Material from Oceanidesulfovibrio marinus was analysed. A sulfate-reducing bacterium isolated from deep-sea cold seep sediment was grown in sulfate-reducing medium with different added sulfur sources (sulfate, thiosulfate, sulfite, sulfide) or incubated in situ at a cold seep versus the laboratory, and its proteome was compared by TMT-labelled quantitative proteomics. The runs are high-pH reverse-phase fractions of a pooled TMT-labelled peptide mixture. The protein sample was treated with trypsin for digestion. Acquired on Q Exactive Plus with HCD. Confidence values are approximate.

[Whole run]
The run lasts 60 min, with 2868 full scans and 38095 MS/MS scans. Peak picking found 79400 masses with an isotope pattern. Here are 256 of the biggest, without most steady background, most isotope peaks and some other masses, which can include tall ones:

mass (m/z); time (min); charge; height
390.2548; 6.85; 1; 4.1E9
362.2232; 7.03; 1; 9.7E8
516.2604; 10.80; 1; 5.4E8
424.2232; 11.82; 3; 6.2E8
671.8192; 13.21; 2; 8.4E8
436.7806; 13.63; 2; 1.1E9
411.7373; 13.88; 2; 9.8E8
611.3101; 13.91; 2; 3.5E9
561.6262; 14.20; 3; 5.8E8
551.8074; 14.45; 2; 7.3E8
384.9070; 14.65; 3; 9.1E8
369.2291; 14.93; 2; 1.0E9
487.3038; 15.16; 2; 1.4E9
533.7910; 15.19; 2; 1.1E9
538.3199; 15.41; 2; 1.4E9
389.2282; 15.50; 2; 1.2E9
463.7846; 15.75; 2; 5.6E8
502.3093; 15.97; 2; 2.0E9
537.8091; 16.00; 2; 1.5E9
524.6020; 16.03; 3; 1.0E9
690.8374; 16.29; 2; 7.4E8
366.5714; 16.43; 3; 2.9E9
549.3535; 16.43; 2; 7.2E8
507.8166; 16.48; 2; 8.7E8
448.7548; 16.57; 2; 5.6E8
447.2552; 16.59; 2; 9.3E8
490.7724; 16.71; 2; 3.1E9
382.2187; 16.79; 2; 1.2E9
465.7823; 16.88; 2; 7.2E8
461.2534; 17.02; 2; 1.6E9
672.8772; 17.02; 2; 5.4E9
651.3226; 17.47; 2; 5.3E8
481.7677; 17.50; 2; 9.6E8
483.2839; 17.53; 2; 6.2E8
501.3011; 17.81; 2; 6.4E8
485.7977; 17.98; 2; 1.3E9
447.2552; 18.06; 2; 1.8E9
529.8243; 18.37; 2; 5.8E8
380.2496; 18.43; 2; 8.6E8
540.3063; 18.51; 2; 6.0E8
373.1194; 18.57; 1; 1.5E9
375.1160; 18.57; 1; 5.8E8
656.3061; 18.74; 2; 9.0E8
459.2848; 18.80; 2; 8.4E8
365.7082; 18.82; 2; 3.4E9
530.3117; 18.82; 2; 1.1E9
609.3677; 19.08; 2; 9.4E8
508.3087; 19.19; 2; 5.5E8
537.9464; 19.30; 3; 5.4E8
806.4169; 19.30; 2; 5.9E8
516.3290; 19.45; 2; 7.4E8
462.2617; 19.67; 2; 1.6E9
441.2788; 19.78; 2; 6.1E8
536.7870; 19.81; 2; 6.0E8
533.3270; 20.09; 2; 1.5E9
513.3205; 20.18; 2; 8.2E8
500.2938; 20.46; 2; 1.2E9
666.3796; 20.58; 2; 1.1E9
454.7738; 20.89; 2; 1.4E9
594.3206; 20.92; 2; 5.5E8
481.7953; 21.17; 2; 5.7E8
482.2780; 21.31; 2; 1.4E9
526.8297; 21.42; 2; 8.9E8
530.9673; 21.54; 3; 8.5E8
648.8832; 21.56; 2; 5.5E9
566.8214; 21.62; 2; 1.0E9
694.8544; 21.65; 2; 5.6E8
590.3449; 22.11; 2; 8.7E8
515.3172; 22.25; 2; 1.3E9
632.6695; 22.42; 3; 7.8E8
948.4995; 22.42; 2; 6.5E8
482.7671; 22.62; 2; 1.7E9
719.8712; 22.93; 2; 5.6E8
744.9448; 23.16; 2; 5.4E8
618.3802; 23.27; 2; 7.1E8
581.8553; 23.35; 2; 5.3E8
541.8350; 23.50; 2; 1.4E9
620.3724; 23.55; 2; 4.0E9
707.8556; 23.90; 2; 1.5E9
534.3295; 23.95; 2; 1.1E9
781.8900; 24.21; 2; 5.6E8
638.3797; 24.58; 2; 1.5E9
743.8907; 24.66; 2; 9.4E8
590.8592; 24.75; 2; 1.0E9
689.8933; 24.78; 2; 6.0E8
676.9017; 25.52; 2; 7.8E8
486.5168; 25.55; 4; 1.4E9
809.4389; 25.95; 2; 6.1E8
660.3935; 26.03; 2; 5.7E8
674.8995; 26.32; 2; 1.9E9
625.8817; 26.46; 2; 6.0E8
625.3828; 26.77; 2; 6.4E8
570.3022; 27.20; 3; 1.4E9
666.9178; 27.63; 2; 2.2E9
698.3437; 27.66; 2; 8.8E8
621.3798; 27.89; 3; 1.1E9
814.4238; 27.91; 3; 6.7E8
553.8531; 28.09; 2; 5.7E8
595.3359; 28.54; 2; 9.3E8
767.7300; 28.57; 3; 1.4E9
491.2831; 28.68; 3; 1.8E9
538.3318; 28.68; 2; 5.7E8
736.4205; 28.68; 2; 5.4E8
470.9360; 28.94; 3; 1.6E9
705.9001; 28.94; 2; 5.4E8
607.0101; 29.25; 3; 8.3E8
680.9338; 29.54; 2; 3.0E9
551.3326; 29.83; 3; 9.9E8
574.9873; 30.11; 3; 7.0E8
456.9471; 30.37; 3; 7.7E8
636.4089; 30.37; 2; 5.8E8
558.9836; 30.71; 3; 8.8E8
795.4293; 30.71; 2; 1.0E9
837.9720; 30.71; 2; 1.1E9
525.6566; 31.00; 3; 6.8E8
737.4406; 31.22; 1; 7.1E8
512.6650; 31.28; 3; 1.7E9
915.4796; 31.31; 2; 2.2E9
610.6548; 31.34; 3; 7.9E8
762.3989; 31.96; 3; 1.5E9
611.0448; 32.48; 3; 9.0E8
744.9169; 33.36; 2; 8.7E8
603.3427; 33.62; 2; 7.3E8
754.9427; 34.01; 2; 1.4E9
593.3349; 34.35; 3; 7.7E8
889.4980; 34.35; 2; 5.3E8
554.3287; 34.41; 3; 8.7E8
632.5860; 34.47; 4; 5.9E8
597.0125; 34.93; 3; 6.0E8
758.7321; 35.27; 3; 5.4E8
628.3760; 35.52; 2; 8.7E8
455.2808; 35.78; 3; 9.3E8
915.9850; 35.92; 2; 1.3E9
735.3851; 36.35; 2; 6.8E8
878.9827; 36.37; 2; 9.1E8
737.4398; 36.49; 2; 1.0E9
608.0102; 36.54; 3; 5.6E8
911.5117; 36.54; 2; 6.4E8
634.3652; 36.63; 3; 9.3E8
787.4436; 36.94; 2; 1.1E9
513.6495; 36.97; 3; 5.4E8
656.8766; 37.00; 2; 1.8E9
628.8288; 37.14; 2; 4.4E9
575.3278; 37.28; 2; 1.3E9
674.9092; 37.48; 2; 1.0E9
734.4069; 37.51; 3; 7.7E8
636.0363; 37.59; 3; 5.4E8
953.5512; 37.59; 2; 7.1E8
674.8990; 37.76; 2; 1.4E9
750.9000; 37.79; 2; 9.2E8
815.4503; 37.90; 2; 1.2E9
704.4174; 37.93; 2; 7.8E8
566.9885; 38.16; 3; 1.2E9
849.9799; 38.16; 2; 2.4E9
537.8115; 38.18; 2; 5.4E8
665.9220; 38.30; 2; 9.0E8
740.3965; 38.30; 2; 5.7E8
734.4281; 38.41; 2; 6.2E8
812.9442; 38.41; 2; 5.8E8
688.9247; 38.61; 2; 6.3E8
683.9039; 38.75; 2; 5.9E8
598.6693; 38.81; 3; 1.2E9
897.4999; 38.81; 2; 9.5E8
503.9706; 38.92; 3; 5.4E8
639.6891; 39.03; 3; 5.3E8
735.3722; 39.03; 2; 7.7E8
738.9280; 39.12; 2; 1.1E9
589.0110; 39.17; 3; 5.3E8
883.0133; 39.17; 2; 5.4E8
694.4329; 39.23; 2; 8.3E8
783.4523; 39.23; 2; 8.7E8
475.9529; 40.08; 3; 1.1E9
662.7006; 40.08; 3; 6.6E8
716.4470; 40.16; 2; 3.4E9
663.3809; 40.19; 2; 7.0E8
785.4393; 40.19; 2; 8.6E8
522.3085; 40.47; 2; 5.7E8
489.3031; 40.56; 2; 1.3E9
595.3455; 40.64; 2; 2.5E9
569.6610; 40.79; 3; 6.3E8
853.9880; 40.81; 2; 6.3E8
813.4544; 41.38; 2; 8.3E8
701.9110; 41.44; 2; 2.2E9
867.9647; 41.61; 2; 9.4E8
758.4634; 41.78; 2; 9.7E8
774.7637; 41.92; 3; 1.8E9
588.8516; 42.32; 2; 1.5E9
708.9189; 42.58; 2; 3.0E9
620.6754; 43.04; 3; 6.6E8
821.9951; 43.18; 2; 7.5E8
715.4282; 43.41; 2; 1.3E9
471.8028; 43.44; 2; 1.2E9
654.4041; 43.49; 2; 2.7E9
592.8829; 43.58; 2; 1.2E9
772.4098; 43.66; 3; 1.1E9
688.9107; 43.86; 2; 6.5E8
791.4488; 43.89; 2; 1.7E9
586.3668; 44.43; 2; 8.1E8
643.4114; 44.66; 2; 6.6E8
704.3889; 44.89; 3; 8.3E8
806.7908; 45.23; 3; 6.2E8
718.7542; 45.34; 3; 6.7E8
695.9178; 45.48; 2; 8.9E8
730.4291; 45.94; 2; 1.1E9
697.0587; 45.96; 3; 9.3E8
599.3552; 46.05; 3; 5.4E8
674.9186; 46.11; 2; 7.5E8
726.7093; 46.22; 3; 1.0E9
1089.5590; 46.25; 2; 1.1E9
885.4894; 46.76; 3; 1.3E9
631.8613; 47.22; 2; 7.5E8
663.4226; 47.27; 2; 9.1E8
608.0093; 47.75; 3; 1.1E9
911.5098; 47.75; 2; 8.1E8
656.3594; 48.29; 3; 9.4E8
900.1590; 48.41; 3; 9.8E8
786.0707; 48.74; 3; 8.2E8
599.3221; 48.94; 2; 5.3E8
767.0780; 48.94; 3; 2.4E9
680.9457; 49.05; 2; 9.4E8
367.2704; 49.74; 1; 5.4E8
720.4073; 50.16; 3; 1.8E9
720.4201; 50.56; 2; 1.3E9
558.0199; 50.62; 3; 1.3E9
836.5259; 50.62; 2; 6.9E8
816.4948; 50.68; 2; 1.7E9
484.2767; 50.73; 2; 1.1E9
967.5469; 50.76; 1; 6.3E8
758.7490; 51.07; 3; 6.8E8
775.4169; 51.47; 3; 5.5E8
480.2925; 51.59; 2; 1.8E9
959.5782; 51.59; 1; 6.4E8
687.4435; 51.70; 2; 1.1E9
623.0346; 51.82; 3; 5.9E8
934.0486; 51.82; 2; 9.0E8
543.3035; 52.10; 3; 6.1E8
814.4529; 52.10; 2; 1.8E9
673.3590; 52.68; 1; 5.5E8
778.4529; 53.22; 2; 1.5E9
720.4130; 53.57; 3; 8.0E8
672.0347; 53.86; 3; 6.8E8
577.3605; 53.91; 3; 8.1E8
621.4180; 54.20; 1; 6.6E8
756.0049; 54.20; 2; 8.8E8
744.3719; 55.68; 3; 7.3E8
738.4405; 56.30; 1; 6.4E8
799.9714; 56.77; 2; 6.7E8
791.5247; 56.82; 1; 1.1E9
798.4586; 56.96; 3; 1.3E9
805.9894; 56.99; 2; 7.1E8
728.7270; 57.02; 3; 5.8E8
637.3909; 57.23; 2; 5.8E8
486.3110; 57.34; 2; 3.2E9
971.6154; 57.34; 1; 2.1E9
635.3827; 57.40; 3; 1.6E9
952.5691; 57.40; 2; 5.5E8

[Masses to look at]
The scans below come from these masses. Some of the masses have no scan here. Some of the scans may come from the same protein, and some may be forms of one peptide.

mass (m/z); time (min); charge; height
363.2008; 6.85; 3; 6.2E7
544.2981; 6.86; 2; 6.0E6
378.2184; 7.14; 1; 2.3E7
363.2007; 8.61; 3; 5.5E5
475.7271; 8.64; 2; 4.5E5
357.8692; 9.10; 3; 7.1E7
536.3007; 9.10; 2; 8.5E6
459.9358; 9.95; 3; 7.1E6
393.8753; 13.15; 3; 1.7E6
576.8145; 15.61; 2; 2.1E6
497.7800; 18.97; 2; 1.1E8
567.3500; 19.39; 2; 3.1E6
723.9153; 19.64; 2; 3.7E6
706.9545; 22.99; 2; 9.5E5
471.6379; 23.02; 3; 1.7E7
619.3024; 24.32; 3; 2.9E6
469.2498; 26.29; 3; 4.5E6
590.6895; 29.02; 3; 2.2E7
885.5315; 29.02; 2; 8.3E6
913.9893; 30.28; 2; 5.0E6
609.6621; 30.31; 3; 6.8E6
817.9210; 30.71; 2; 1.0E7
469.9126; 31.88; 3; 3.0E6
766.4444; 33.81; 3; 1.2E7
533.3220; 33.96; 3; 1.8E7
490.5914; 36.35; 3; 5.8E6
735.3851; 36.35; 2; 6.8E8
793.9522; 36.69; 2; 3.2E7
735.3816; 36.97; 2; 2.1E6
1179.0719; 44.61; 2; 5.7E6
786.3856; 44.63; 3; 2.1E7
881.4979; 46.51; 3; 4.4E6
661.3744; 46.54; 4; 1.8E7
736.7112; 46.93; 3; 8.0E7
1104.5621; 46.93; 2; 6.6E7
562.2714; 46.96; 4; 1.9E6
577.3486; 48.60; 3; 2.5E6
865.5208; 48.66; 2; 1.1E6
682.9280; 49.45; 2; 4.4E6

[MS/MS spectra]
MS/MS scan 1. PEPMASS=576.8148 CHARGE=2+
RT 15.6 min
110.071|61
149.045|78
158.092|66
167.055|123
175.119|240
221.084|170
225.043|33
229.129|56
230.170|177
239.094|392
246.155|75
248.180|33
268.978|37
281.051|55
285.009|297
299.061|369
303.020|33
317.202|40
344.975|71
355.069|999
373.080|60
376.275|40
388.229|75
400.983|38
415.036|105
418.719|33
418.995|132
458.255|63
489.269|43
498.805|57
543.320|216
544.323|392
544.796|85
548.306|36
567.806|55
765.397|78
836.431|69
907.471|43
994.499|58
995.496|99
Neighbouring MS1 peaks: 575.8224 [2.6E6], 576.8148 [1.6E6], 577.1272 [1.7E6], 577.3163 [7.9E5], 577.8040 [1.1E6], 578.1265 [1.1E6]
Labelled peaks: [(175.119, "y1"), (230.170, "cleaved tag"), (765.397, "b5"), (388.229, "y4"), (246.155, "y2"), (836.431, "b6"), (158.092, "y1-NH3"), (229.129, "y2-NH3"), (567.806, "p-H2O++"), (907.471, "b7"), (317.202, "b1"), (418.719, "y8++")]
Best candidate: (+229.16)-SYGVEAAAR 0.99
From: Penicillin-binding protein 1A (DQK91_19885, A0A6P1ZC20)

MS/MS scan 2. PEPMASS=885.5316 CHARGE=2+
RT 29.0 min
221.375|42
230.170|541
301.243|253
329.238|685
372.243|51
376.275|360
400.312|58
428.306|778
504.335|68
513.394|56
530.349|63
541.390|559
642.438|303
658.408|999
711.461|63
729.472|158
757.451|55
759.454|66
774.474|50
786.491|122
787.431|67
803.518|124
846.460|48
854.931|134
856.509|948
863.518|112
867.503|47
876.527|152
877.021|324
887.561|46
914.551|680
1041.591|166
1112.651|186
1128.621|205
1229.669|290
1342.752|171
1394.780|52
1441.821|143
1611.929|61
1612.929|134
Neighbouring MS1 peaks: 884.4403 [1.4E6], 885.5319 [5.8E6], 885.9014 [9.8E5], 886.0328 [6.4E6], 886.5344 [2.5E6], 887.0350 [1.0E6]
Labelled peaks: [(658.408, "y4"), (856.509, "y6"), (428.306, "b2"), (329.238, "b1"), (914.551, "b7"), (541.390, "b3"), (230.170, "cleaved tag"), (376.275, "y1"), (877.021, "p-NH3++"), (642.438, "b4"), (1229.669, "y10"), (301.243, "a1"), (1128.621, "y9"), (1112.651, "b9"), (1342.752, "y11"), (1041.591, "y8"), (729.472, "b5"), (876.527, "p-H2O++"), (1441.821, "y12"), (786.491, "b6"), (504.335, "y2"), (759.454, "y5"), (711.461, "b5-H2O"), (400.312, "a2"), (513.394, "a3"), (1394.780, "b12")]
Best candidate: (+229.16)-VVITSGQPTPGQK(+229.16) 0.99
From: Pyruvate kinase (pyk, A0A6P1ZEY1)

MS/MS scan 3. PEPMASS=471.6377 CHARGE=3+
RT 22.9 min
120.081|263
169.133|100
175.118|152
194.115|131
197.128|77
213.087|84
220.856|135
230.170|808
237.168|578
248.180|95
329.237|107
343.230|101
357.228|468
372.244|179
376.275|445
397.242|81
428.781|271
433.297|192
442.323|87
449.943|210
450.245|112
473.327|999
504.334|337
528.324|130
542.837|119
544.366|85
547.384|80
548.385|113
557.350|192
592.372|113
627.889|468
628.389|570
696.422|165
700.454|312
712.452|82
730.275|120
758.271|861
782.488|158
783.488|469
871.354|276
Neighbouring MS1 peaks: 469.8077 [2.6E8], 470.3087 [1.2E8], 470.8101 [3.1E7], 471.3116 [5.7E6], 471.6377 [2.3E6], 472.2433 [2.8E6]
Labelled peaks: [(230.170, "cleaved tag"), (357.228, "b4++"), (376.275, "y1"), (504.334, "y3"), (700.454, "y5"), (428.781, "y6++"), (433.297, "y2"), (557.350, "b3"), (696.422, "b4-NH3"), (542.837, "y8++"), (329.237, "b1"), (442.323, "b2"), (397.242, "b5-NH3++")]
Best candidate: (+229.16)-VLDRPVAGK(+229.16) 0.99
From: Penicillin-binding protein 1A (DQK91_19885, A0A6P1ZC20)

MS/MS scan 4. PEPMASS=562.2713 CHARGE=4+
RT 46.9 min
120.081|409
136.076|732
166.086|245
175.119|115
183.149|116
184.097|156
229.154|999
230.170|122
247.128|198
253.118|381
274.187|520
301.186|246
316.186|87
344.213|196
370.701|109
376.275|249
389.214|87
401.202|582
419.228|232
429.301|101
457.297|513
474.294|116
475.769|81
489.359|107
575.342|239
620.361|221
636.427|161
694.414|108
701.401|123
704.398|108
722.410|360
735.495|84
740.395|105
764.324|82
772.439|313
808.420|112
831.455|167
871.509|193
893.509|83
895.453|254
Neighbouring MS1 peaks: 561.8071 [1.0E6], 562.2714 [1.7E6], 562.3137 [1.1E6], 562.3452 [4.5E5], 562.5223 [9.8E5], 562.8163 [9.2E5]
Labelled peaks: [(136.076, "imm(Y)"), (274.187, "y2"), (457.297, "b2"), (620.361, "b3"), (344.213, "b1"), (230.170, "cleaved tag"), (175.119, "y1"), (429.301, "a2"), (389.214, "y3"), (764.324, "y13++")]
Best candidate: (+229.16)-NIYVGNLPWSTTEDDVR with a calcium ion in place of two protons (+37.947 Da) (unlocalised) 0.40
From: RNA-binding protein (DQK91_14255, A0A6P1ZE90), if the peptide is right

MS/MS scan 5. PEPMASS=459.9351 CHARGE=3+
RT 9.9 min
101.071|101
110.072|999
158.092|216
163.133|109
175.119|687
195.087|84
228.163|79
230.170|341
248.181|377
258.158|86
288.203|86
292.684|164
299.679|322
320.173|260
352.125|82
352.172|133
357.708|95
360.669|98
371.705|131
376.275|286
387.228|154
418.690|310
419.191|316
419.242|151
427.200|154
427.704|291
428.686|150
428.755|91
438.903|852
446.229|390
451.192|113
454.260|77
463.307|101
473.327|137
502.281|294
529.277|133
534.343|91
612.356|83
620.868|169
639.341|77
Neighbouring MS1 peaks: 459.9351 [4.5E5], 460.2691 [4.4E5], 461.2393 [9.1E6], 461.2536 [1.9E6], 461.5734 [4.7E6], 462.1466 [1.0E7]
Labelled peaks: [(110.072, "imm(H)"), (230.170, "cleaved tag"), (376.275, "y1"), (463.307, "y2"), (454.260, "p-NH3+++")]
Best candidate: (+229.16)-HGTIYNSK(+229.16) 0.90
From: Hydroxylamine oxidase (E8L03_02115, A0ABX6NC93)

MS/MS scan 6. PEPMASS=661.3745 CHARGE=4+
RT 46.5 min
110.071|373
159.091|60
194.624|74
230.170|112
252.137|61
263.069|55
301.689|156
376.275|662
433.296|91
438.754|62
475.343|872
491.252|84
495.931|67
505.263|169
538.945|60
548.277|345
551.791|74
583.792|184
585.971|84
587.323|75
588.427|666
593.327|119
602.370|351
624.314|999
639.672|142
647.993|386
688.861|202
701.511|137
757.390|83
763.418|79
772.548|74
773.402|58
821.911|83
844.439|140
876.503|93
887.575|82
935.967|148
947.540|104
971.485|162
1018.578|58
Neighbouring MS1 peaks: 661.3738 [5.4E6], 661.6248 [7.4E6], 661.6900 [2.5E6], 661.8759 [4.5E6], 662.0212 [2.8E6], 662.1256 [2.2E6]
Labelled peaks: [(624.314, "b14+++"), (475.343, "y2"), (588.427, "y3"), (376.275, "y1"), (647.993, "b15+++"), (110.071, "imm(H)"), (548.277, "b12+++"), (688.861, "b10++"), (583.792, "b8++"), (505.263, "b11+++"), (971.485, "b15++"), (935.967, "b14++"), (844.439, "b5"), (701.511, "y4"), (230.170, "cleaved tag"), (585.971, "b13+++"), (491.252, "b6++"), (821.911, "b12++"), (757.390, "b11++"), (887.575, "y6"), (587.323, "b3"), (772.548, "y5"), (159.091, "imm(W)"), (773.402, "b4")]
Best candidate: (+229.16)-EEVWAHGQPLHELDAIIVK(+229.16) 0.99
From: GAK system ATP-grasp enzyme (DQK91_12535, A0A6P1ZIP2)
Probable second peptide in the scan: (+229.16)-IQEYLAAM(+15.99)DTPEK(+229.16), 3+, precursor 661.69. Ions: y3 602.370, b4 763.418, b5 876.503, b6 947.540, b7 1018.578

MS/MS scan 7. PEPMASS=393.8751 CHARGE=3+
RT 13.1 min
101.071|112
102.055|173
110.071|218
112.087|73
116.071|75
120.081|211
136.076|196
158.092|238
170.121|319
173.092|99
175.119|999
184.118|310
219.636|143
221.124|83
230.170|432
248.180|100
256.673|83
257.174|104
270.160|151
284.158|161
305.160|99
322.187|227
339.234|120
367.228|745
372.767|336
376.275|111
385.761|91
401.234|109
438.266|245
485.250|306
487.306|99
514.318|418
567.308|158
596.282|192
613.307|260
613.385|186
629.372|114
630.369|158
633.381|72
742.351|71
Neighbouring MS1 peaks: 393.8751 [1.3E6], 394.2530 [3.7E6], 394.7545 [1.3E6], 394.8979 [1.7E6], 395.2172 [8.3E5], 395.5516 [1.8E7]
Labelled peaks: [(175.119, "y1"), (367.228, "b1"), (230.170, "cleaved tag"), (184.118, "b1++"), (485.250, "y3"), (613.307, "y4"), (438.266, "b2"), (158.092, "y1-NH3"), (322.187, "y2"), (110.071, "imm(H)"), (120.081, "imm(F)"), (136.076, "imm(Y)"), (596.282, "y4-NH3"), (102.055, "imm(E)"), (284.158, "b3++"), (567.308, "b3"), (219.636, "b2++"), (339.234, "a1"), (101.071, "imm(Q)"), (305.160, "y2-NH3"), (112.087, "imm(R-NH3)"), (742.351, "y5")]
Best candidate: (+229.16)-HAEQYFR 0.99
From: Pyruvate kinase (pyk, A0A6P1ZEY1)

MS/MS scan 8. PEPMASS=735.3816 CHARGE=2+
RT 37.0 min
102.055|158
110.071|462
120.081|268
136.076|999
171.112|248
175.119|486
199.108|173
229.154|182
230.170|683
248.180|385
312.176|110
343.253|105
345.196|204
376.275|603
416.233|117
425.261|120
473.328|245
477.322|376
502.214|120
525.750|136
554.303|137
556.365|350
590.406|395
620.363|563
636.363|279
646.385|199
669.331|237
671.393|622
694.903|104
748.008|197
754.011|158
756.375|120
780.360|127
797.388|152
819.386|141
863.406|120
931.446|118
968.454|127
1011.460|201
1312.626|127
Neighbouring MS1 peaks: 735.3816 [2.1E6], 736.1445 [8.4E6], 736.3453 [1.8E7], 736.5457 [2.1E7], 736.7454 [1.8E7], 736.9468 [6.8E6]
Labelled peaks: [(230.170, "cleaved tag"), (175.119, "y1"), (120.081, "imm(F)"), (345.196, "b1"), (102.055, "imm(E)"), (819.386, "y7-NH3"), (416.233, "b2")]
Best candidate: (+229.16)-DAFAQFGEVTR 0.90
From: RNA-binding protein (DQK91_14255, A0A6P1ZE90)

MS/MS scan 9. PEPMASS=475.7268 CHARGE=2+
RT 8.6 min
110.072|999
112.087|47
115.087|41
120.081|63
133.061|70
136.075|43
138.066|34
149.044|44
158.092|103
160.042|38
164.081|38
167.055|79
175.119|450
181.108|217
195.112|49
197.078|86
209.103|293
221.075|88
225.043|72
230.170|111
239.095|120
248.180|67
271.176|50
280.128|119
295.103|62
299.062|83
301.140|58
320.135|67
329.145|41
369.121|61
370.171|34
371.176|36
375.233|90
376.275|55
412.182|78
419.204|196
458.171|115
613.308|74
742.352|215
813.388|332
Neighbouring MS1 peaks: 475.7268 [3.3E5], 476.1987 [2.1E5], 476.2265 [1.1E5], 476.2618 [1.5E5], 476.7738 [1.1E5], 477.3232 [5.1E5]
Compared with scan 7, this peptide measures about 229.16 Da lighter. Shared peaks include that scan's y1, y4 and y5. Moved by the same mass: that scan's b2 to 209.103.
Labelled peaks: [(110.072, "imm(H)"), (175.119, "y1"), (813.388, "y6"), (209.103, "b2"), (181.108, "a2"), (742.352, "y5"), (158.092, "y1-NH3"), (613.308, "y4"), (320.135, "b3-H2O"), (120.081, "imm(F)"), (112.087, "imm(R-NH3)"), (136.075, "imm(Y)"), (329.145, "int. AEQ")]
Best candidate: HAEQYFR 0.95
From: Pyruvate kinase (pyk, A0A6P1ZEY1)

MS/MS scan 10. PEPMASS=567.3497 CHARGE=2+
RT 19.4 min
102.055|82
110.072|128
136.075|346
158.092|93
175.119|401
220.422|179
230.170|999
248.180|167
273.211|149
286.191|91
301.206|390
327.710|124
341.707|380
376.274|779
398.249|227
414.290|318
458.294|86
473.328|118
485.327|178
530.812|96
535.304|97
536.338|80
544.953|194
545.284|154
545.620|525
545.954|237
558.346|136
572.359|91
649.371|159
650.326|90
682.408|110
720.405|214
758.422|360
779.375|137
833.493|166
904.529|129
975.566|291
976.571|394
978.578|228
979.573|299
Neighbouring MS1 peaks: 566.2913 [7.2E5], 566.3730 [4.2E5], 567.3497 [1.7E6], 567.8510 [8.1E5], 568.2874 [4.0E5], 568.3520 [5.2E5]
Labelled peaks: [(230.170, "cleaved tag"), (376.274, "y1"), (301.206, "b1"), (758.422, "b6"), (414.290, "b2"), (720.405, "y5"), (485.327, "b3"), (833.493, "y6"), (649.371, "y4"), (273.211, "a1"), (558.346, "p-H2O++"), (572.359, "b4")]
Best candidate: (+229.16)-ALASADK(+229.16) 0.99
From: Sec-independent protein translocase protein TatA (tatB, A0A6P1ZFX6)

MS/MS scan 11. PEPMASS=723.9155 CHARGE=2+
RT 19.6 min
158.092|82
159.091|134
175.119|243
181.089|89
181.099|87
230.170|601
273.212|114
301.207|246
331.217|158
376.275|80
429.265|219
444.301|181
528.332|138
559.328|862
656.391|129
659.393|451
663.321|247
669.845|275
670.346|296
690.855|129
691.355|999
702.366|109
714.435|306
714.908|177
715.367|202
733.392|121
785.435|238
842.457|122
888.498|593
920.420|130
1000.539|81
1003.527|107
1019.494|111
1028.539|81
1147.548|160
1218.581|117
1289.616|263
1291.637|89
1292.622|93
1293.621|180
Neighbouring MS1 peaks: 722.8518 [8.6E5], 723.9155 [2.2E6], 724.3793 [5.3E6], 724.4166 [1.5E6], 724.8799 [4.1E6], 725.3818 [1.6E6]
Labelled peaks: [(559.328, "b3"), (230.170, "cleaved tag"), (888.498, "y7"), (714.435, "y5"), (444.301, "b2"), (714.908, "p-H2O++"), (331.217, "b1"), (733.392, "b5"), (1003.527, "y8"), (376.275, "y1")]
Best candidate: (+229.16)-TLN(+0.98)SSPPSGK(+229.16) 0.99
From: Uncharacterized protein (DQK91_06725, A0A6P1ZM10)

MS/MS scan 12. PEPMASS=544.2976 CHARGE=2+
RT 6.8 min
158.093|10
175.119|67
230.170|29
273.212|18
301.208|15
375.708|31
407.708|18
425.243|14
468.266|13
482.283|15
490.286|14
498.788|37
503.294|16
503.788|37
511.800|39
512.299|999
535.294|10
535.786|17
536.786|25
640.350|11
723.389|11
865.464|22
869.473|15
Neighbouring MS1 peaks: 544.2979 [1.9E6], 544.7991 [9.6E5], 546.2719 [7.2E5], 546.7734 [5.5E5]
Labelled peaks: [(512.299, "p-CH4SO++"), (175.119, "y1"), (230.170, "cleaved tag"), (407.708, "b6++"), (273.212, "a1"), (535.786, "p-NH3++"), (301.208, "b1"), (468.266, "y4"), (723.389, "y7-CH4SO"), (640.350, "y6"), (535.294, "p-H2O++"), (158.093, "y1-NH3")]
Best candidate: (+229.16)-AM(+15.99)ATHGVR 0.90
From: Pyruvate kinase (pyk, A0A6P1ZEY1)

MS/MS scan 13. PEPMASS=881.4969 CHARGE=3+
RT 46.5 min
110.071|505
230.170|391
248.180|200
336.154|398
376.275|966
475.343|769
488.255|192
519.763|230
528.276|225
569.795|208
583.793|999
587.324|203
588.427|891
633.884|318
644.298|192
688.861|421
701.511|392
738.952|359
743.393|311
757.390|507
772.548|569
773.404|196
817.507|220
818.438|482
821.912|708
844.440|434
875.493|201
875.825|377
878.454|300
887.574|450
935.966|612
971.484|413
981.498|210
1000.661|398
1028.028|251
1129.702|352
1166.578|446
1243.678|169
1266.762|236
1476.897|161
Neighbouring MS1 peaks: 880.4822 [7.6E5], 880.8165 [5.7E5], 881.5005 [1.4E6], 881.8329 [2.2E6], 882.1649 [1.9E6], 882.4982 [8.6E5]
Same neutral mass as scan 6, in a different charge state and at about the same time. Recurring here: scan 6's b14++, b15++, y1, y2, y3, y4, y5 and y6.
Labelled peaks: [(583.793, "b8++"), (376.275, "y1"), (588.427, "y3"), (475.343, "y2"), (821.912, "b12++"), (935.966, "b14++"), (772.548, "y5"), (757.390, "b11++"), (110.071, "imm(H)"), (887.574, "y6"), (1166.578, "b8"), (844.440, "b5"), (688.861, "b10++"), (971.484, "b15++"), (1000.661, "y7"), (701.511, "y4"), (230.170, "cleaved tag"), (875.825, "p-NH3+++"), (738.952, "y11++"), (1129.702, "y8"), (633.884, "y9++"), (878.454, "b13++"), (1028.028, "b16++"), (1266.762, "y9"), (519.763, "b7++"), (981.498, "b6"), (587.324, "b3"), (875.493, "p-H2O+++"), (773.404, "b4"), (488.255, "b2"), (1476.897, "y11")]
Best candidate: (+229.16)-EEVWAHGQPLHELDAIIVK(+229.16) 0.99
From: GAK system ATP-grasp enzyme (DQK91_12535, A0A6P1ZIP2)

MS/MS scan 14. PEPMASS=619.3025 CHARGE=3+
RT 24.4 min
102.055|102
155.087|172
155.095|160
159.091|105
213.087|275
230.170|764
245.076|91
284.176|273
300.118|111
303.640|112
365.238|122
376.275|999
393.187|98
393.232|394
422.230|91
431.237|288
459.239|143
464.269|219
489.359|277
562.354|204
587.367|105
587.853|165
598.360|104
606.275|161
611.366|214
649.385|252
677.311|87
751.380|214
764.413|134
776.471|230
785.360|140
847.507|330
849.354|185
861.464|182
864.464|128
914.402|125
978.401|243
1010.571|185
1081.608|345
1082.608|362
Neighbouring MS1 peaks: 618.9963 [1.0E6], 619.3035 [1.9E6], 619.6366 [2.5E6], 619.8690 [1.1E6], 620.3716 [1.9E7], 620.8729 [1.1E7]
Labelled peaks: none made
Best candidate: no peptide assigned

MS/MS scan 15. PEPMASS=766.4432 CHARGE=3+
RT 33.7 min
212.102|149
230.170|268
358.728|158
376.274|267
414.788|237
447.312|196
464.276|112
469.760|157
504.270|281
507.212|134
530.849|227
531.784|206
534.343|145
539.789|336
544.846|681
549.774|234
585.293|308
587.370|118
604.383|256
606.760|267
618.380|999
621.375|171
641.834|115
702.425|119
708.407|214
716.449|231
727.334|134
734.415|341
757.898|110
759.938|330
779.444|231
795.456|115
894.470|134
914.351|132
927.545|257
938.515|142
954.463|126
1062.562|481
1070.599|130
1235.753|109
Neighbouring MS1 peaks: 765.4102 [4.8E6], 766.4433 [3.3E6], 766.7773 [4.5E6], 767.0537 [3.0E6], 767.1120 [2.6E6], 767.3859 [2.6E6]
Labelled peaks: [(618.380, "b6++"), (544.846, "b5++"), (1062.562, "y9"), (759.938, "b9++"), (230.170, "cleaved tag"), (376.274, "y1"), (414.788, "b3++"), (779.444, "y6"), (708.407, "y5"), (531.784, "y9++"), (447.312, "y2"), (621.375, "y4"), (534.343, "y3"), (894.470, "y7"), (702.425, "b8++"), (795.456, "b10++"), (1235.753, "b6")]
Best candidate: (+229.16)-LK(+229.16)QPYFPADASSSAK(+229.16) 0.99
From: Pyruvate kinase (pyk, A0A6P1ZEY1)

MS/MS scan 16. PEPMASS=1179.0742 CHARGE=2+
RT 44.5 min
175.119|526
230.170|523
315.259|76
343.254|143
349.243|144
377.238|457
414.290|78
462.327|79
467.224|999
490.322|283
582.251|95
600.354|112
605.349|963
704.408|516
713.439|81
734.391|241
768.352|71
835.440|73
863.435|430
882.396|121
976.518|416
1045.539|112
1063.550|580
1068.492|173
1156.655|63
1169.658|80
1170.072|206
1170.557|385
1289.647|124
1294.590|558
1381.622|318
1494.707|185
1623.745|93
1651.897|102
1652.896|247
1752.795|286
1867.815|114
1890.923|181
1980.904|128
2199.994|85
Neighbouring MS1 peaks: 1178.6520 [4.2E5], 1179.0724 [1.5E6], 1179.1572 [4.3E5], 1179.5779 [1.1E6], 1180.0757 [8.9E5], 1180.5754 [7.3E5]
Labelled peaks: [(467.224, "y3"), (605.349, "b3"), (1063.550, "b7"), (1294.590, "y11"), (175.119, "y1"), (230.170, "cleaved tag"), (377.238, "b1"), (863.435, "b5"), (976.518, "b6"), (1170.557, "p-NH3++"), (1381.622, "y12"), (1752.795, "y15"), (490.322, "b2"), (734.391, "b4"), (1170.072, "p-H2O++"), (1494.707, "y13"), (1890.923, "b15"), (1068.492, "y9"), (349.243, "a1"), (1980.904, "y17"), (1289.647, "b9"), (882.396, "y7"), (1867.815, "y16"), (1045.539, "b7-H2O"), (582.251, "y4"), (1623.745, "y14"), (462.327, "a2"), (835.440, "a5"), (768.352, "y6")]
Best candidate: (+229.16)-FLDEELSPESVNSVDYER 0.99
From: Uncharacterized protein (DQK91_06725, A0A6P1ZM10)

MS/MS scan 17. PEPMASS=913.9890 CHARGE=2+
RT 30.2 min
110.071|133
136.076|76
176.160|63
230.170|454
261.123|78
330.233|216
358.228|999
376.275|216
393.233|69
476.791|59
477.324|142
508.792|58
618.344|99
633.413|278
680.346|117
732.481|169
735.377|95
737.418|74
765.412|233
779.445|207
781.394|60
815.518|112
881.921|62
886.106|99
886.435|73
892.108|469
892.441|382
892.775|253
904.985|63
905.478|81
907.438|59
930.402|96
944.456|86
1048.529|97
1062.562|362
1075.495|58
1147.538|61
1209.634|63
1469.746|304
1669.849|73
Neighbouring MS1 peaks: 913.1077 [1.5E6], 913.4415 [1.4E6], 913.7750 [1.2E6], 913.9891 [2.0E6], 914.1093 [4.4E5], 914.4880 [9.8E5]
Compared with scan 15, the neutral mass is about 470.34 Da lighter. The peaks in common include scan 15's y1, y6 and y9. Shifted by that mass: that scan's b6 to 765.412 (b4 here).
Labelled peaks: [(358.228, "b1"), (230.170, "cleaved tag"), (1062.562, "y9"), (1469.746, "y12"), (765.412, "b4"), (330.233, "a1"), (376.275, "y1"), (779.445, "y6"), (618.344, "b3"), (1048.529, "b7"), (735.377, "y12++"), (905.478, "p-NH3++"), (261.123, "int. PY"), (136.076, "imm(Y)"), (737.418, "a4"), (1209.634, "y10"), (904.985, "p-H2O++")]
Best candidate: (+229.16)-QPYFPADASSSAK(+229.16) 0.90
From: Pyruvate kinase (pyk, A0A6P1ZEY1)

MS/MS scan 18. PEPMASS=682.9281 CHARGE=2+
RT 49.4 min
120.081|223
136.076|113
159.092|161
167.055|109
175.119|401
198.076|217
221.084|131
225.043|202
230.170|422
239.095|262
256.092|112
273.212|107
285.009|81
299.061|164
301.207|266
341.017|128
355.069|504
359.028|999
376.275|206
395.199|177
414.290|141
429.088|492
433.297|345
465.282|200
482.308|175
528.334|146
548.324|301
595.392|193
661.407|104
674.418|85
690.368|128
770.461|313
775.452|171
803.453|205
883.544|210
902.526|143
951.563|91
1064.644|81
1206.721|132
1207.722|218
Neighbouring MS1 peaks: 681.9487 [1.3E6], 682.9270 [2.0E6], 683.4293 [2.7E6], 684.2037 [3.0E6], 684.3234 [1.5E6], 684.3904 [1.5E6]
Labelled peaks: [(230.170, "cleaved tag"), (175.119, "y1"), (770.461, "b5"), (301.207, "b1"), (883.544, "b6"), (465.282, "y4-NH3"), (595.392, "y5"), (482.308, "y4"), (528.334, "b3"), (414.290, "b2"), (273.212, "a1"), (951.563, "y8"), (674.418, "p-NH3++"), (1064.644, "y9")]
Best candidate: (+229.16)-AINIELPPLR 0.99
From: Sigma-54-dependent Fis family transcriptional regulator (DQK91_12275, A0A6P1ZGN0)

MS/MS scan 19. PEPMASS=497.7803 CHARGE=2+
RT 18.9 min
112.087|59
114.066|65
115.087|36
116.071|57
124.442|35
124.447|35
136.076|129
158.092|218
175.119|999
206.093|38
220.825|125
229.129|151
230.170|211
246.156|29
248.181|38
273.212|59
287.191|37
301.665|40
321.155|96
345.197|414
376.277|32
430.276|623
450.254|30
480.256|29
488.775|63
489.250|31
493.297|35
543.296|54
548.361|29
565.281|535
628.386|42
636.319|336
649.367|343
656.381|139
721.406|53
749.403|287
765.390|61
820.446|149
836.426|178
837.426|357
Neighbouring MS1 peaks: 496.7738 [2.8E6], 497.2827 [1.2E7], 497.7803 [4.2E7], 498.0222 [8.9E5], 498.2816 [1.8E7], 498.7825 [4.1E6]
Labelled peaks: [(175.119, "y1"), (430.276, "y4"), (565.281, "b3"), (636.319, "b4"), (749.403, "b5"), (158.092, "y1-NH3"), (230.170, "cleaved tag"), (229.129, "y2-NH3"), (820.446, "b6"), (136.076, "imm(Y)"), (488.775, "p-H2O++"), (112.087, "imm(R-NH3)"), (721.406, "a5"), (287.191, "b1"), (450.254, "b2"), (246.156, "y2")]
Best candidate: (+229.16)-GYDALAR 0.99
From: Uncharacterized protein (E8L03_06895, A0ABX6NDJ5)

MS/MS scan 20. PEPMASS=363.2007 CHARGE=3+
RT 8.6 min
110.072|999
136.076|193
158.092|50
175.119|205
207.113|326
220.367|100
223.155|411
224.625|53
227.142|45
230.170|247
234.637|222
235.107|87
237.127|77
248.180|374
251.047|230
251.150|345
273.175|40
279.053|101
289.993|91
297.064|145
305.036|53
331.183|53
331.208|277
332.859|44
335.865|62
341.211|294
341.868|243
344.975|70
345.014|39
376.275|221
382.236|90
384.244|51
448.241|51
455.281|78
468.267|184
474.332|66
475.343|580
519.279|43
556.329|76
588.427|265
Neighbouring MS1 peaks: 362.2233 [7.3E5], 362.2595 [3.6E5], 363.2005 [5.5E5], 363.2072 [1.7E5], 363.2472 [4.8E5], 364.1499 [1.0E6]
Labelled peaks: [(110.072, "imm(H)"), (331.208, "y3"), (230.170, "cleaved tag"), (341.868, "p-CH4SO+++"), (234.637, "y4++"), (175.119, "y1"), (468.267, "y4"), (455.281, "b3-CH4SO"), (556.329, "b4-CH4SO"), (384.244, "b2-CH4SO"), (448.241, "b2"), (158.092, "y1-NH3"), (519.279, "b3")]
Best candidate: (+229.16)-AM(+15.99)ATHGVR 0.99
From: Pyruvate kinase (pyk, A0A6P1ZEY1)

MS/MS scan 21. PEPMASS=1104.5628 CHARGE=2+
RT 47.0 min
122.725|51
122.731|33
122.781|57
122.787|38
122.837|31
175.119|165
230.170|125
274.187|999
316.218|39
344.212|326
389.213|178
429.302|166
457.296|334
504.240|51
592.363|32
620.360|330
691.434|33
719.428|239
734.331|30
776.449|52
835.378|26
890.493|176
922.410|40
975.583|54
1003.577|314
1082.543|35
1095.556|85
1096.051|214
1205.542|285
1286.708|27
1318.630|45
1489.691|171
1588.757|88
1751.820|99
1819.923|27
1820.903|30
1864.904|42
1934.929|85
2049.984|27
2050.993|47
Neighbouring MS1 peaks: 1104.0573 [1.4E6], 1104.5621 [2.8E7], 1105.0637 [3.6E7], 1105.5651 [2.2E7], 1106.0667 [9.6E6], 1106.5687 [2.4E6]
Labelled peaks: [(274.187, "y2"), (457.296, "b2"), (620.360, "b3"), (344.212, "b1"), (1003.577, "b7"), (1205.542, "y10"), (719.428, "b4"), (1096.051, "p-NH3++"), (389.213, "y3"), (890.493, "b6"), (1489.691, "y13"), (429.302, "a2"), (175.119, "y1"), (230.170, "cleaved tag"), (1751.820, "y15"), (1588.757, "y14"), (1934.929, "b15"), (1095.556, "p-H2O++"), (975.583, "a7"), (776.449, "b5"), (504.240, "y4"), (1318.630, "y11"), (1864.904, "y16"), (922.410, "y8"), (316.218, "a1"), (691.434, "a4"), (592.363, "a3"), (734.331, "y6"), (1286.708, "b9"), (835.378, "y7")]
Best candidate: (+229.16)-NIYVGNLPWSTTEDDVR 0.99
From: RNA-binding protein (DQK91_14255, A0A6P1ZE90)

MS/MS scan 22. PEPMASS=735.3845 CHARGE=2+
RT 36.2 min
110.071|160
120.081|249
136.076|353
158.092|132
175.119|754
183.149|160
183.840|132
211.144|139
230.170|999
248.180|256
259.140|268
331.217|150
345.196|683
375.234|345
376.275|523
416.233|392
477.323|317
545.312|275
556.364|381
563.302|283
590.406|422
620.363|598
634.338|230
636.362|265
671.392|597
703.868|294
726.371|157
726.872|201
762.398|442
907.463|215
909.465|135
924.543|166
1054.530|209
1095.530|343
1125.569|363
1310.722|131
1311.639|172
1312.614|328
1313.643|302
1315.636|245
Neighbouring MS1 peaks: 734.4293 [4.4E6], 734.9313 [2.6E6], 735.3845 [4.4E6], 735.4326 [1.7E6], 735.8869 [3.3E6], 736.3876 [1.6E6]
The same precursor as scan 8. Shared peaks include that scan's b1, b2 and y1.
Labelled peaks: [(230.170, "cleaved tag"), (175.119, "y1"), (345.196, "b1"), (762.398, "b5"), (416.233, "b2"), (1125.569, "y10"), (375.234, "y3"), (1095.530, "b8"), (563.302, "b3"), (259.140, "y2-NH3"), (120.081, "imm(F)"), (634.338, "b4"), (907.463, "y8"), (1054.530, "y9"), (726.872, "p-NH3++"), (726.371, "p-H2O++"), (909.465, "b6"), (158.092, "y1-NH3")]
Best candidate: (+229.16)-DAFAQFGEVTR 0.99
From: RNA-binding protein (DQK91_14255, A0A6P1ZE90)

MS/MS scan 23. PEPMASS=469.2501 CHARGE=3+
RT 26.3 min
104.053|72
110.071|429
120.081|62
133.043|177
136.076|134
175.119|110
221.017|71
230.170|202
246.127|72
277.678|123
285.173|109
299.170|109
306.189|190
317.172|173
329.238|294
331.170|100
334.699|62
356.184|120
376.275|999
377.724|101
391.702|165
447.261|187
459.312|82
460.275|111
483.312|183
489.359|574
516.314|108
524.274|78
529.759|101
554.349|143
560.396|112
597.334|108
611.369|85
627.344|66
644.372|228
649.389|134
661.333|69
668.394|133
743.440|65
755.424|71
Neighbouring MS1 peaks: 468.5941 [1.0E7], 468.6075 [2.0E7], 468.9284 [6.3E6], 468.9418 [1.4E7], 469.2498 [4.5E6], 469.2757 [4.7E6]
Labelled peaks: none made
Best candidate: unknown

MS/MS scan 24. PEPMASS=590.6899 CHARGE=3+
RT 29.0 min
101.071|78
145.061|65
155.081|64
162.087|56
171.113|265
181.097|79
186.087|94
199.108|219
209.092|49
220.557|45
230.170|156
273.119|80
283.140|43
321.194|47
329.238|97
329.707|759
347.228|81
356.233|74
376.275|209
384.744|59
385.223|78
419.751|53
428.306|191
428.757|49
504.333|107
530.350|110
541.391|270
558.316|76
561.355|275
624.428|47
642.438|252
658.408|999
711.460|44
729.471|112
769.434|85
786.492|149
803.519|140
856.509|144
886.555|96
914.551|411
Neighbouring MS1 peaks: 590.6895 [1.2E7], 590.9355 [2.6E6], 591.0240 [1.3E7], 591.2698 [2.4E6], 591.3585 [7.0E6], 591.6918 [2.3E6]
Same neutral mass as scan 2, in a different charge state and at about the same time. The peaks in common include that scan's b4, b5, b6, b7, y1, y2, y4 and y6.
Labelled peaks: [(658.408, "y4"), (329.707, "y4++"), (914.551, "b7"), (561.355, "y3"), (541.391, "b3"), (171.113, "int. PT-CO"), (642.438, "b4"), (199.108, "int. PT"), (376.275, "y1"), (428.306, "b2"), (230.170, "cleaved tag"), (786.492, "b6"), (856.509, "y6"), (729.471, "b5"), (504.333, "y2"), (329.238, "b1"), (886.555, "a7"), (186.087, "int. GQ"), (273.119, "int. SGQ"), (181.097, "int. PT-H2O"), (101.071, "imm(Q)"), (145.061, "int. SG"), (155.081, "int. PG"), (419.751, "y6-H2O++"), (428.757, "y6++"), (624.428, "b4-H2O"), (321.194, "y4-NH3++"), (711.460, "b5-H2O"), (283.140, "int. GQP")]
Best candidate: (+229.16)-VVITSGQPTPGQK(+229.16) 0.99
From: Pyruvate kinase (pyk, A0A6P1ZEY1)

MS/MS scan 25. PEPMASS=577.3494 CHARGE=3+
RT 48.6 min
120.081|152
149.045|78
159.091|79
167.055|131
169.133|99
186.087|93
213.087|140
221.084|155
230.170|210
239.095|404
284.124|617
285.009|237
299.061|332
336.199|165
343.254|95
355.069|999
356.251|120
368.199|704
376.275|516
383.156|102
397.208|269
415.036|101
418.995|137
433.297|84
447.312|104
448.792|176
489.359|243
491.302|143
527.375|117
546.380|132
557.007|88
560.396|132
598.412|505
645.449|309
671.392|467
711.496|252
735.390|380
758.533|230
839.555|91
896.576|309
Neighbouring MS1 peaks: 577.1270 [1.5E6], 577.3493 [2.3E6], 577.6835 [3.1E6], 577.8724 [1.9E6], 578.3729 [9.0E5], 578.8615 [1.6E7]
Labelled peaks: [(368.199, "y4++"), (376.275, "y1"), (598.412, "b4"), (671.392, "y4-CH4SO"), (735.390, "y4"), (896.576, "b7"), (711.496, "b5"), (230.170, "cleaved tag"), (336.199, "y4-CH4SO++"), (491.302, "y2"), (527.375, "b3"), (343.254, "b1"), (839.555, "b6")]
Best candidate: (+229.16)-LLAALQGVPM(+15.99)DK(+229.16) 0.99
From: dITP/XTP pyrophosphatase (DQK91_03315, A0A6P1ZMX4)

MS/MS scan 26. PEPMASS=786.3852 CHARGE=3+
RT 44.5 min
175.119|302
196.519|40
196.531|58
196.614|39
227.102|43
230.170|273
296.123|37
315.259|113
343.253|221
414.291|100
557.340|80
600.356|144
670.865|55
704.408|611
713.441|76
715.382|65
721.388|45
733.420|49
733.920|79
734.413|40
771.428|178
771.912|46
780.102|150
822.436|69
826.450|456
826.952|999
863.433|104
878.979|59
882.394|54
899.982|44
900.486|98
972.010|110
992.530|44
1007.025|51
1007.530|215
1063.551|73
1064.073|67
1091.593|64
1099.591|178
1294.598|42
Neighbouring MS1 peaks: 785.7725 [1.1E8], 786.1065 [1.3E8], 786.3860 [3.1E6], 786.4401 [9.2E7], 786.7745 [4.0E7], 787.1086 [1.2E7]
Same neutral mass as scan 16, in a different charge state and at about the same time. Shared peaks include that scan's b5, b7, y1, y7 and y11.
Labelled peaks: [(175.119, "y1"), (230.170, "cleaved tag"), (863.433, "b5"), (1063.551, "b7"), (882.394, "y7"), (1294.598, "y11")]
Best candidate: (+229.16)-FLDEELSPESVNSVDYER 0.60
From: Uncharacterized protein (DQK91_06725, A0A6P1ZM10), if the peptide is right

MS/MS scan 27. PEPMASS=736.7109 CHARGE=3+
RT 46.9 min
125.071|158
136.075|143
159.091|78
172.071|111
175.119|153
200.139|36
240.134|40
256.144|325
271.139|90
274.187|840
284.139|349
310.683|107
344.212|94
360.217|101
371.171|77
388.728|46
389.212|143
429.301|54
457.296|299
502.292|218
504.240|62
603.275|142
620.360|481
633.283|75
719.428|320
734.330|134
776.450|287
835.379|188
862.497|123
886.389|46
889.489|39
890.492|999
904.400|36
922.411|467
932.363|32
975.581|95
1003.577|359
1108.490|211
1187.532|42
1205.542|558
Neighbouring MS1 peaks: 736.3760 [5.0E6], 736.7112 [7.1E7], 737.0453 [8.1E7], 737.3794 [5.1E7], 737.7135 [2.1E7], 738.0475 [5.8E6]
Same neutral mass as scan 21, at another charge and at about the same time. The peaks in common include scan 21's y1, y2, y3, y4, y6, y7, y8 and y10.
Labelled peaks: [(890.492, "b6"), (274.187, "y2"), (1205.542, "y10"), (620.360, "b3"), (922.411, "y8"), (1003.577, "b7"), (284.139, "int. PW"), (256.144, "int. PW-CO"), (719.428, "b4"), (457.296, "b2"), (776.450, "b5"), (1108.490, "y9"), (835.379, "y7"), (175.119, "y1"), (136.075, "imm(Y)"), (389.212, "y3"), (603.275, "y10++"), (734.330, "y6"), (862.497, "a6"), (172.071, "int. GN"), (975.581, "a7"), (344.212, "b1"), (271.139, "int. VGN"), (159.091, "imm(W)"), (371.171, "int. PWS"), (633.283, "y5"), (504.240, "y4"), (429.301, "a2"), (1187.532, "y10-H2O"), (904.400, "y8-H2O")]
Best candidate: (+229.16)-NIYVGNLPWSTTEDDVR 0.99
From: RNA-binding protein (DQK91_14255, A0A6P1ZE90)

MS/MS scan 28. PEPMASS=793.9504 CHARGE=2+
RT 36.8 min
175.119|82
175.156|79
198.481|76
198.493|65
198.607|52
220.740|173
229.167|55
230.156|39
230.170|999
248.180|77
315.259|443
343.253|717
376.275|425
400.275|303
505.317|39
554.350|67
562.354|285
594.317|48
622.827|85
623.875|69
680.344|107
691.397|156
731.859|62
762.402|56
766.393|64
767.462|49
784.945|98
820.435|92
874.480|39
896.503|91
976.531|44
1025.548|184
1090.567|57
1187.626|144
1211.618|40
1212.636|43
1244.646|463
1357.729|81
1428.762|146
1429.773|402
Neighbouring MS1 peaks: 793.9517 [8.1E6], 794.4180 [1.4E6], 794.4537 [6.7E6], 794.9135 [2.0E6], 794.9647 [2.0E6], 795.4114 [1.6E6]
Labelled peaks: [(230.170, "cleaved tag"), (343.253, "b1"), (1244.646, "y10"), (315.259, "a1"), (376.275, "y1"), (400.275, "b2"), (562.354, "y2"), (1025.548, "b9"), (691.397, "y3"), (1187.626, "y9"), (784.945, "p-H2O++"), (820.435, "y4"), (896.503, "b8"), (622.827, "y10++"), (554.350, "b4"), (1090.567, "y8"), (767.462, "b7"), (594.317, "y9++"), (976.531, "y6"), (1211.618, "b10")]
Best candidate: (+229.16)-IGPGGGVEEWK(+229.16) 0.99
From: Major royal jelly protein (DQK91_03865, A0A6P1ZNF1)

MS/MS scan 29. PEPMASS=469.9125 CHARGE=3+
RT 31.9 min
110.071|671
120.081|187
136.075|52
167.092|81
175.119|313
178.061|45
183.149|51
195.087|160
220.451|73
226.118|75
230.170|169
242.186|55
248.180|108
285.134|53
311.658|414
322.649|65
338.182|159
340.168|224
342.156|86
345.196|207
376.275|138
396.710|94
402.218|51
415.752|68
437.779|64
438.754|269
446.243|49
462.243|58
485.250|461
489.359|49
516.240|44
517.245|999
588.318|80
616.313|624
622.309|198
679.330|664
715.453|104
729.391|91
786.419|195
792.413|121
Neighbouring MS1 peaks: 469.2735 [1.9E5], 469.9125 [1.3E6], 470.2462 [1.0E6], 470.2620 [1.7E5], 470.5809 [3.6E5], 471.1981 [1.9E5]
Labelled peaks: [(517.245, "b3"), (110.071, "imm(H)"), (679.330, "y5"), (616.313, "b4"), (485.250, "y3"), (311.658, "y4++"), (175.119, "y1"), (340.168, "y5++"), (345.196, "b1"), (622.309, "y4"), (786.419, "b6"), (120.081, "imm(F)"), (230.170, "cleaved tag"), (195.087, "int. GH"), (338.182, "y2"), (792.413, "y6"), (396.710, "y6++"), (729.391, "b5"), (342.156, "int. GHF"), (167.092, "int. GH-CO"), (588.318, "a4"), (462.243, "b7++"), (285.134, "int. HF"), (136.075, "imm(Y)"), (402.218, "b2"), (446.243, "y7++")]
Best candidate: (+229.16)-N(+0.98)GDVLGHFYR 0.99
From: Penicillin-binding protein 1A (DQK91_19885, A0A6P1ZC20)

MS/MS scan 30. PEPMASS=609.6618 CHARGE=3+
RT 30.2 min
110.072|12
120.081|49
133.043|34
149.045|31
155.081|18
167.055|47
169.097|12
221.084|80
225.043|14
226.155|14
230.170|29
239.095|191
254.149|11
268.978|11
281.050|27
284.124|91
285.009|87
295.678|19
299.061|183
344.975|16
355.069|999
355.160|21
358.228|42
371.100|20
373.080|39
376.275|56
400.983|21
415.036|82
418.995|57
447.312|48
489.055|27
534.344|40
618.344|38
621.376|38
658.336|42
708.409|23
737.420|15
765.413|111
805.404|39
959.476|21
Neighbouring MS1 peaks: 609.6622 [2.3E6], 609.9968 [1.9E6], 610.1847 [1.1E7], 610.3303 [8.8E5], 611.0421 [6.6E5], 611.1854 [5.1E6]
Same neutral mass as scan 17, in a different charge state and at about the same time. The peaks in common include scan 17's b1, b3, b4 and y1.
Labelled peaks: [(765.413, "b4"), (376.275, "y1"), (120.081, "imm(F)"), (447.312, "y2"), (358.228, "b1"), (534.344, "y3"), (618.344, "b3"), (621.376, "y4"), (230.170, "cleaved tag"), (708.409, "y5"), (737.420, "a4")]
Best candidate: (+229.16)-QPYFPADASSSAK(+229.16) 0.99
From: Pyruvate kinase (pyk, A0A6P1ZEY1)

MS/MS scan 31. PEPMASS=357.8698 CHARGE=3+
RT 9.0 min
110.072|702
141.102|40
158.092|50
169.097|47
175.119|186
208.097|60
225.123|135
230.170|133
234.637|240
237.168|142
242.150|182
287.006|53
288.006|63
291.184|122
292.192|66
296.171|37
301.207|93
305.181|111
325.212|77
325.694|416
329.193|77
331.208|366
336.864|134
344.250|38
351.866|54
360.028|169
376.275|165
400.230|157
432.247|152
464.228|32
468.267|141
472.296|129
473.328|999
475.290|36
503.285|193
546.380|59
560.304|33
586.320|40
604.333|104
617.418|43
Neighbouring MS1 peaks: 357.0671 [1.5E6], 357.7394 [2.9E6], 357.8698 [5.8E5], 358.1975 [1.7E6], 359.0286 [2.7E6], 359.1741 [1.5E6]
Against scan 20, the neutral mass is about 15.99 Da lighter. The peaks in common include that scan's y1, y3, y4 and y4++. Moved by the same mass: scan 20's b2 to 432.247, b3 to 503.285.
Labelled peaks: [(110.072, "imm(H)"), (331.208, "y3"), (234.637, "y4++"), (503.285, "b3"), (175.119, "y1"), (432.247, "b2"), (468.267, "y4"), (230.170, "cleaved tag"), (604.333, "b4"), (301.207, "b1"), (351.866, "p-H2O+++"), (158.092, "y1-NH3"), (586.320, "b4-H2O"), (475.290, "a3")]
Best candidate: (+229.16)-AMATHGVR 0.99
From: Pyruvate kinase (pyk, A0A6P1ZEY1)

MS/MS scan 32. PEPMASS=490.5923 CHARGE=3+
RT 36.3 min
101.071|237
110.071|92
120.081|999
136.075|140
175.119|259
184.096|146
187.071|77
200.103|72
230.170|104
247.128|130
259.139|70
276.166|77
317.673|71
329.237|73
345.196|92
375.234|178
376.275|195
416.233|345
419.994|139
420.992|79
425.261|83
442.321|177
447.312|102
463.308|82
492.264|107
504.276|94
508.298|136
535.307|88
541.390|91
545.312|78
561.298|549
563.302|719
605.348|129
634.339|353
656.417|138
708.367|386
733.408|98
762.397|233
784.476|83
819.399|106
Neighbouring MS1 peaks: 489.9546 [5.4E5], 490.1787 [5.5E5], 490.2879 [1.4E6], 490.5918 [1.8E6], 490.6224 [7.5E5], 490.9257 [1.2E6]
The same neutral mass as scan 22, at another charge and at about the same time. The peaks in common include that scan's b1, b2, b3, b4, b5, y1 and y3.
Labelled peaks: [(120.081, "imm(F)"), (563.302, "b3"), (561.298, "y5"), (708.367, "y6"), (634.339, "b4"), (416.233, "b2"), (175.119, "y1"), (101.071, "imm(Q)"), (762.397, "b5"), (375.234, "y3"), (819.399, "y7-NH3"), (230.170, "cleaved tag"), (504.276, "y4"), (345.196, "b1"), (535.307, "a3"), (187.071, "int. GE"), (276.166, "y2"), (200.103, "int. AQ"), (259.139, "y2-NH3")]
Best candidate: (+229.16)-DAFAQFGEVTR 0.99
From: RNA-binding protein (DQK91_14255, A0A6P1ZE90)

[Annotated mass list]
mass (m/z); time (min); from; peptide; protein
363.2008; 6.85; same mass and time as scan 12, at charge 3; (+229.16)-AM(+15.99)ATHGVR; pyk
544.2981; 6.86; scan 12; (+229.16)-AM(+15.99)ATHGVR; pyk
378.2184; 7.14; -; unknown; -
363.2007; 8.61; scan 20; (+229.16)-AM(+15.99)ATHGVR; pyk
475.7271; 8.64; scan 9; HAEQYFR; pyk
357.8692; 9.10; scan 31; (+229.16)-AMATHGVR; pyk
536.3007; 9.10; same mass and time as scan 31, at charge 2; (+229.16)-AMATHGVR; pyk
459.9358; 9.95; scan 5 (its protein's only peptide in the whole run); (+229.16)-HGTIYNSK(+229.16); Hydroxylamine oxidase (A0ABX6NC93) (rests on one peptide)
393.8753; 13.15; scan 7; (+229.16)-HAEQYFR; pyk
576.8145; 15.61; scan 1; (+229.16)-SYGVEAAAR; Penicillin-binding protein 1A (A0A6P1ZC20)
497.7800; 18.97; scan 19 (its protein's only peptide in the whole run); (+229.16)-GYDALAR; Uncharacterized protein (A0ABX6NDJ5) (rests on one peptide)
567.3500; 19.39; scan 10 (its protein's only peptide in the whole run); (+229.16)-ALASADK(+229.16); tatB (rests on one peptide)
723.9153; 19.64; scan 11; (+229.16)-TLN(+0.98)SSPPSGK(+229.16); Uncharacterized protein (A0A6P1ZM10)
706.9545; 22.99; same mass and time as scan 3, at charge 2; (+229.16)-VLDRPVAGK(+229.16); Penicillin-binding protein 1A (A0A6P1ZC20)
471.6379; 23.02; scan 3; (+229.16)-VLDRPVAGK(+229.16); Penicillin-binding protein 1A (A0A6P1ZC20)
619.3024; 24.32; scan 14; unknown; -
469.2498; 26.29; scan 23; unknown; -
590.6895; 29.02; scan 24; (+229.16)-VVITSGQPTPGQK(+229.16); pyk
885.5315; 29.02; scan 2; (+229.16)-VVITSGQPTPGQK(+229.16); pyk
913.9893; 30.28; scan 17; (+229.16)-QPYFPADASSSAK(+229.16); pyk
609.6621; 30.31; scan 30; (+229.16)-QPYFPADASSSAK(+229.16); pyk
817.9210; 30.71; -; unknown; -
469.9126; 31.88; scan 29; (+229.16)-N(+0.98)GDVLGHFYR; Penicillin-binding protein 1A (A0A6P1ZC20)
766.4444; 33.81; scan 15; (+229.16)-LK(+229.16)QPYFPADASSSAK(+229.16); pyk
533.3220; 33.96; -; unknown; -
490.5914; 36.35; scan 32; (+229.16)-DAFAQFGEVTR; RNA-binding protein (A0A6P1ZE90)
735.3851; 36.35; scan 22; (+229.16)-DAFAQFGEVTR; RNA-binding protein (A0A6P1ZE90)
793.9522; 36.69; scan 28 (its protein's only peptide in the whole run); (+229.16)-IGPGGGVEEWK(+229.16); Major royal jelly protein (A0A6P1ZNF1) (rests on one peptide)
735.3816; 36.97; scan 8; (+229.16)-DAFAQFGEVTR; RNA-binding protein (A0A6P1ZE90)
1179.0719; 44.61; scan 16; (+229.16)-FLDEELSPESVNSVDYER; Uncharacterized protein (A0A6P1ZM10)
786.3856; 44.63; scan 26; (+229.16)-FLDEELSPESVNSVDYER (uncertain); Uncharacterized protein (A0A6P1ZM10), if the peptide is right
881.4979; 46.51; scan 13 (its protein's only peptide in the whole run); (+229.16)-EEVWAHGQPLHELDAIIVK(+229.16); GAK system ATP-grasp enzyme (A0A6P1ZIP2) (rests on one peptide)
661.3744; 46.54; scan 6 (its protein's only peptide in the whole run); (+229.16)-EEVWAHGQPLHELDAIIVK(+229.16); GAK system ATP-grasp enzyme (A0A6P1ZIP2) (rests on one peptide)
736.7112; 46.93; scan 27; (+229.16)-NIYVGNLPWSTTEDDVR; RNA-binding protein (A0A6P1ZE90)
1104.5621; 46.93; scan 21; (+229.16)-NIYVGNLPWSTTEDDVR; RNA-binding protein (A0A6P1ZE90)
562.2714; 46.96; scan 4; (+229.16)-NIYVGNLPWSTTEDDVR + a calcium ion in place of two protons (+37.947 Da) (site open) (only a guess); RNA-binding protein (A0A6P1ZE90), if the peptide is right
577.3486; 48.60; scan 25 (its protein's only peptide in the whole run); (+229.16)-LLAALQGVPM(+15.99)DK(+229.16); dITP/XTP pyrophosphatase (A0A6P1ZMX4) (rests on one peptide)
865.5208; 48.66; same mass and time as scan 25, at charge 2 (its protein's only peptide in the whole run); (+229.16)-LLAALQGVPM(+15.99)DK(+229.16); dITP/XTP pyrophosphatase (A0A6P1ZMX4) (rests on one peptide)
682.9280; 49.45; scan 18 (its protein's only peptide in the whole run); (+229.16)-AINIELPPLR; Sigma-54-dependent Fis family transcriptional regulator (A0A6P1ZGN0) (rests on one peptide)

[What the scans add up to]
- Scans 1, 3 and 29: 3 peptides of Penicillin-binding protein 1A (DQK91_19885, A0A6P1ZC20). These scans cover residues 56-65, 175-183 and 670-678 of its 809 residues.
- Scans 2, 7, 9, 12, 15, 17, 20, 24, 30 and 31: 5 peptides of Pyruvate kinase (pyk, A0A6P1ZEY1). These scans cover residues 21-28, 335-341, 344-358 and 449-461 of its 473 residues.
- Scans 8, 21, 22, 27 and 32: 2 peptides of RNA-binding protein (DQK91_14255, A0A6P1ZE90). These scans cover residues 4-31 of its 87 residues. Scan 4 may belong here too.
- Scans 11 and 16: 2 peptides of Uncharacterized protein (DQK91_06725, A0A6P1ZM10). These scans cover residues 38-55 and 69-78 of its 78 residues. Scan 26 may belong here too.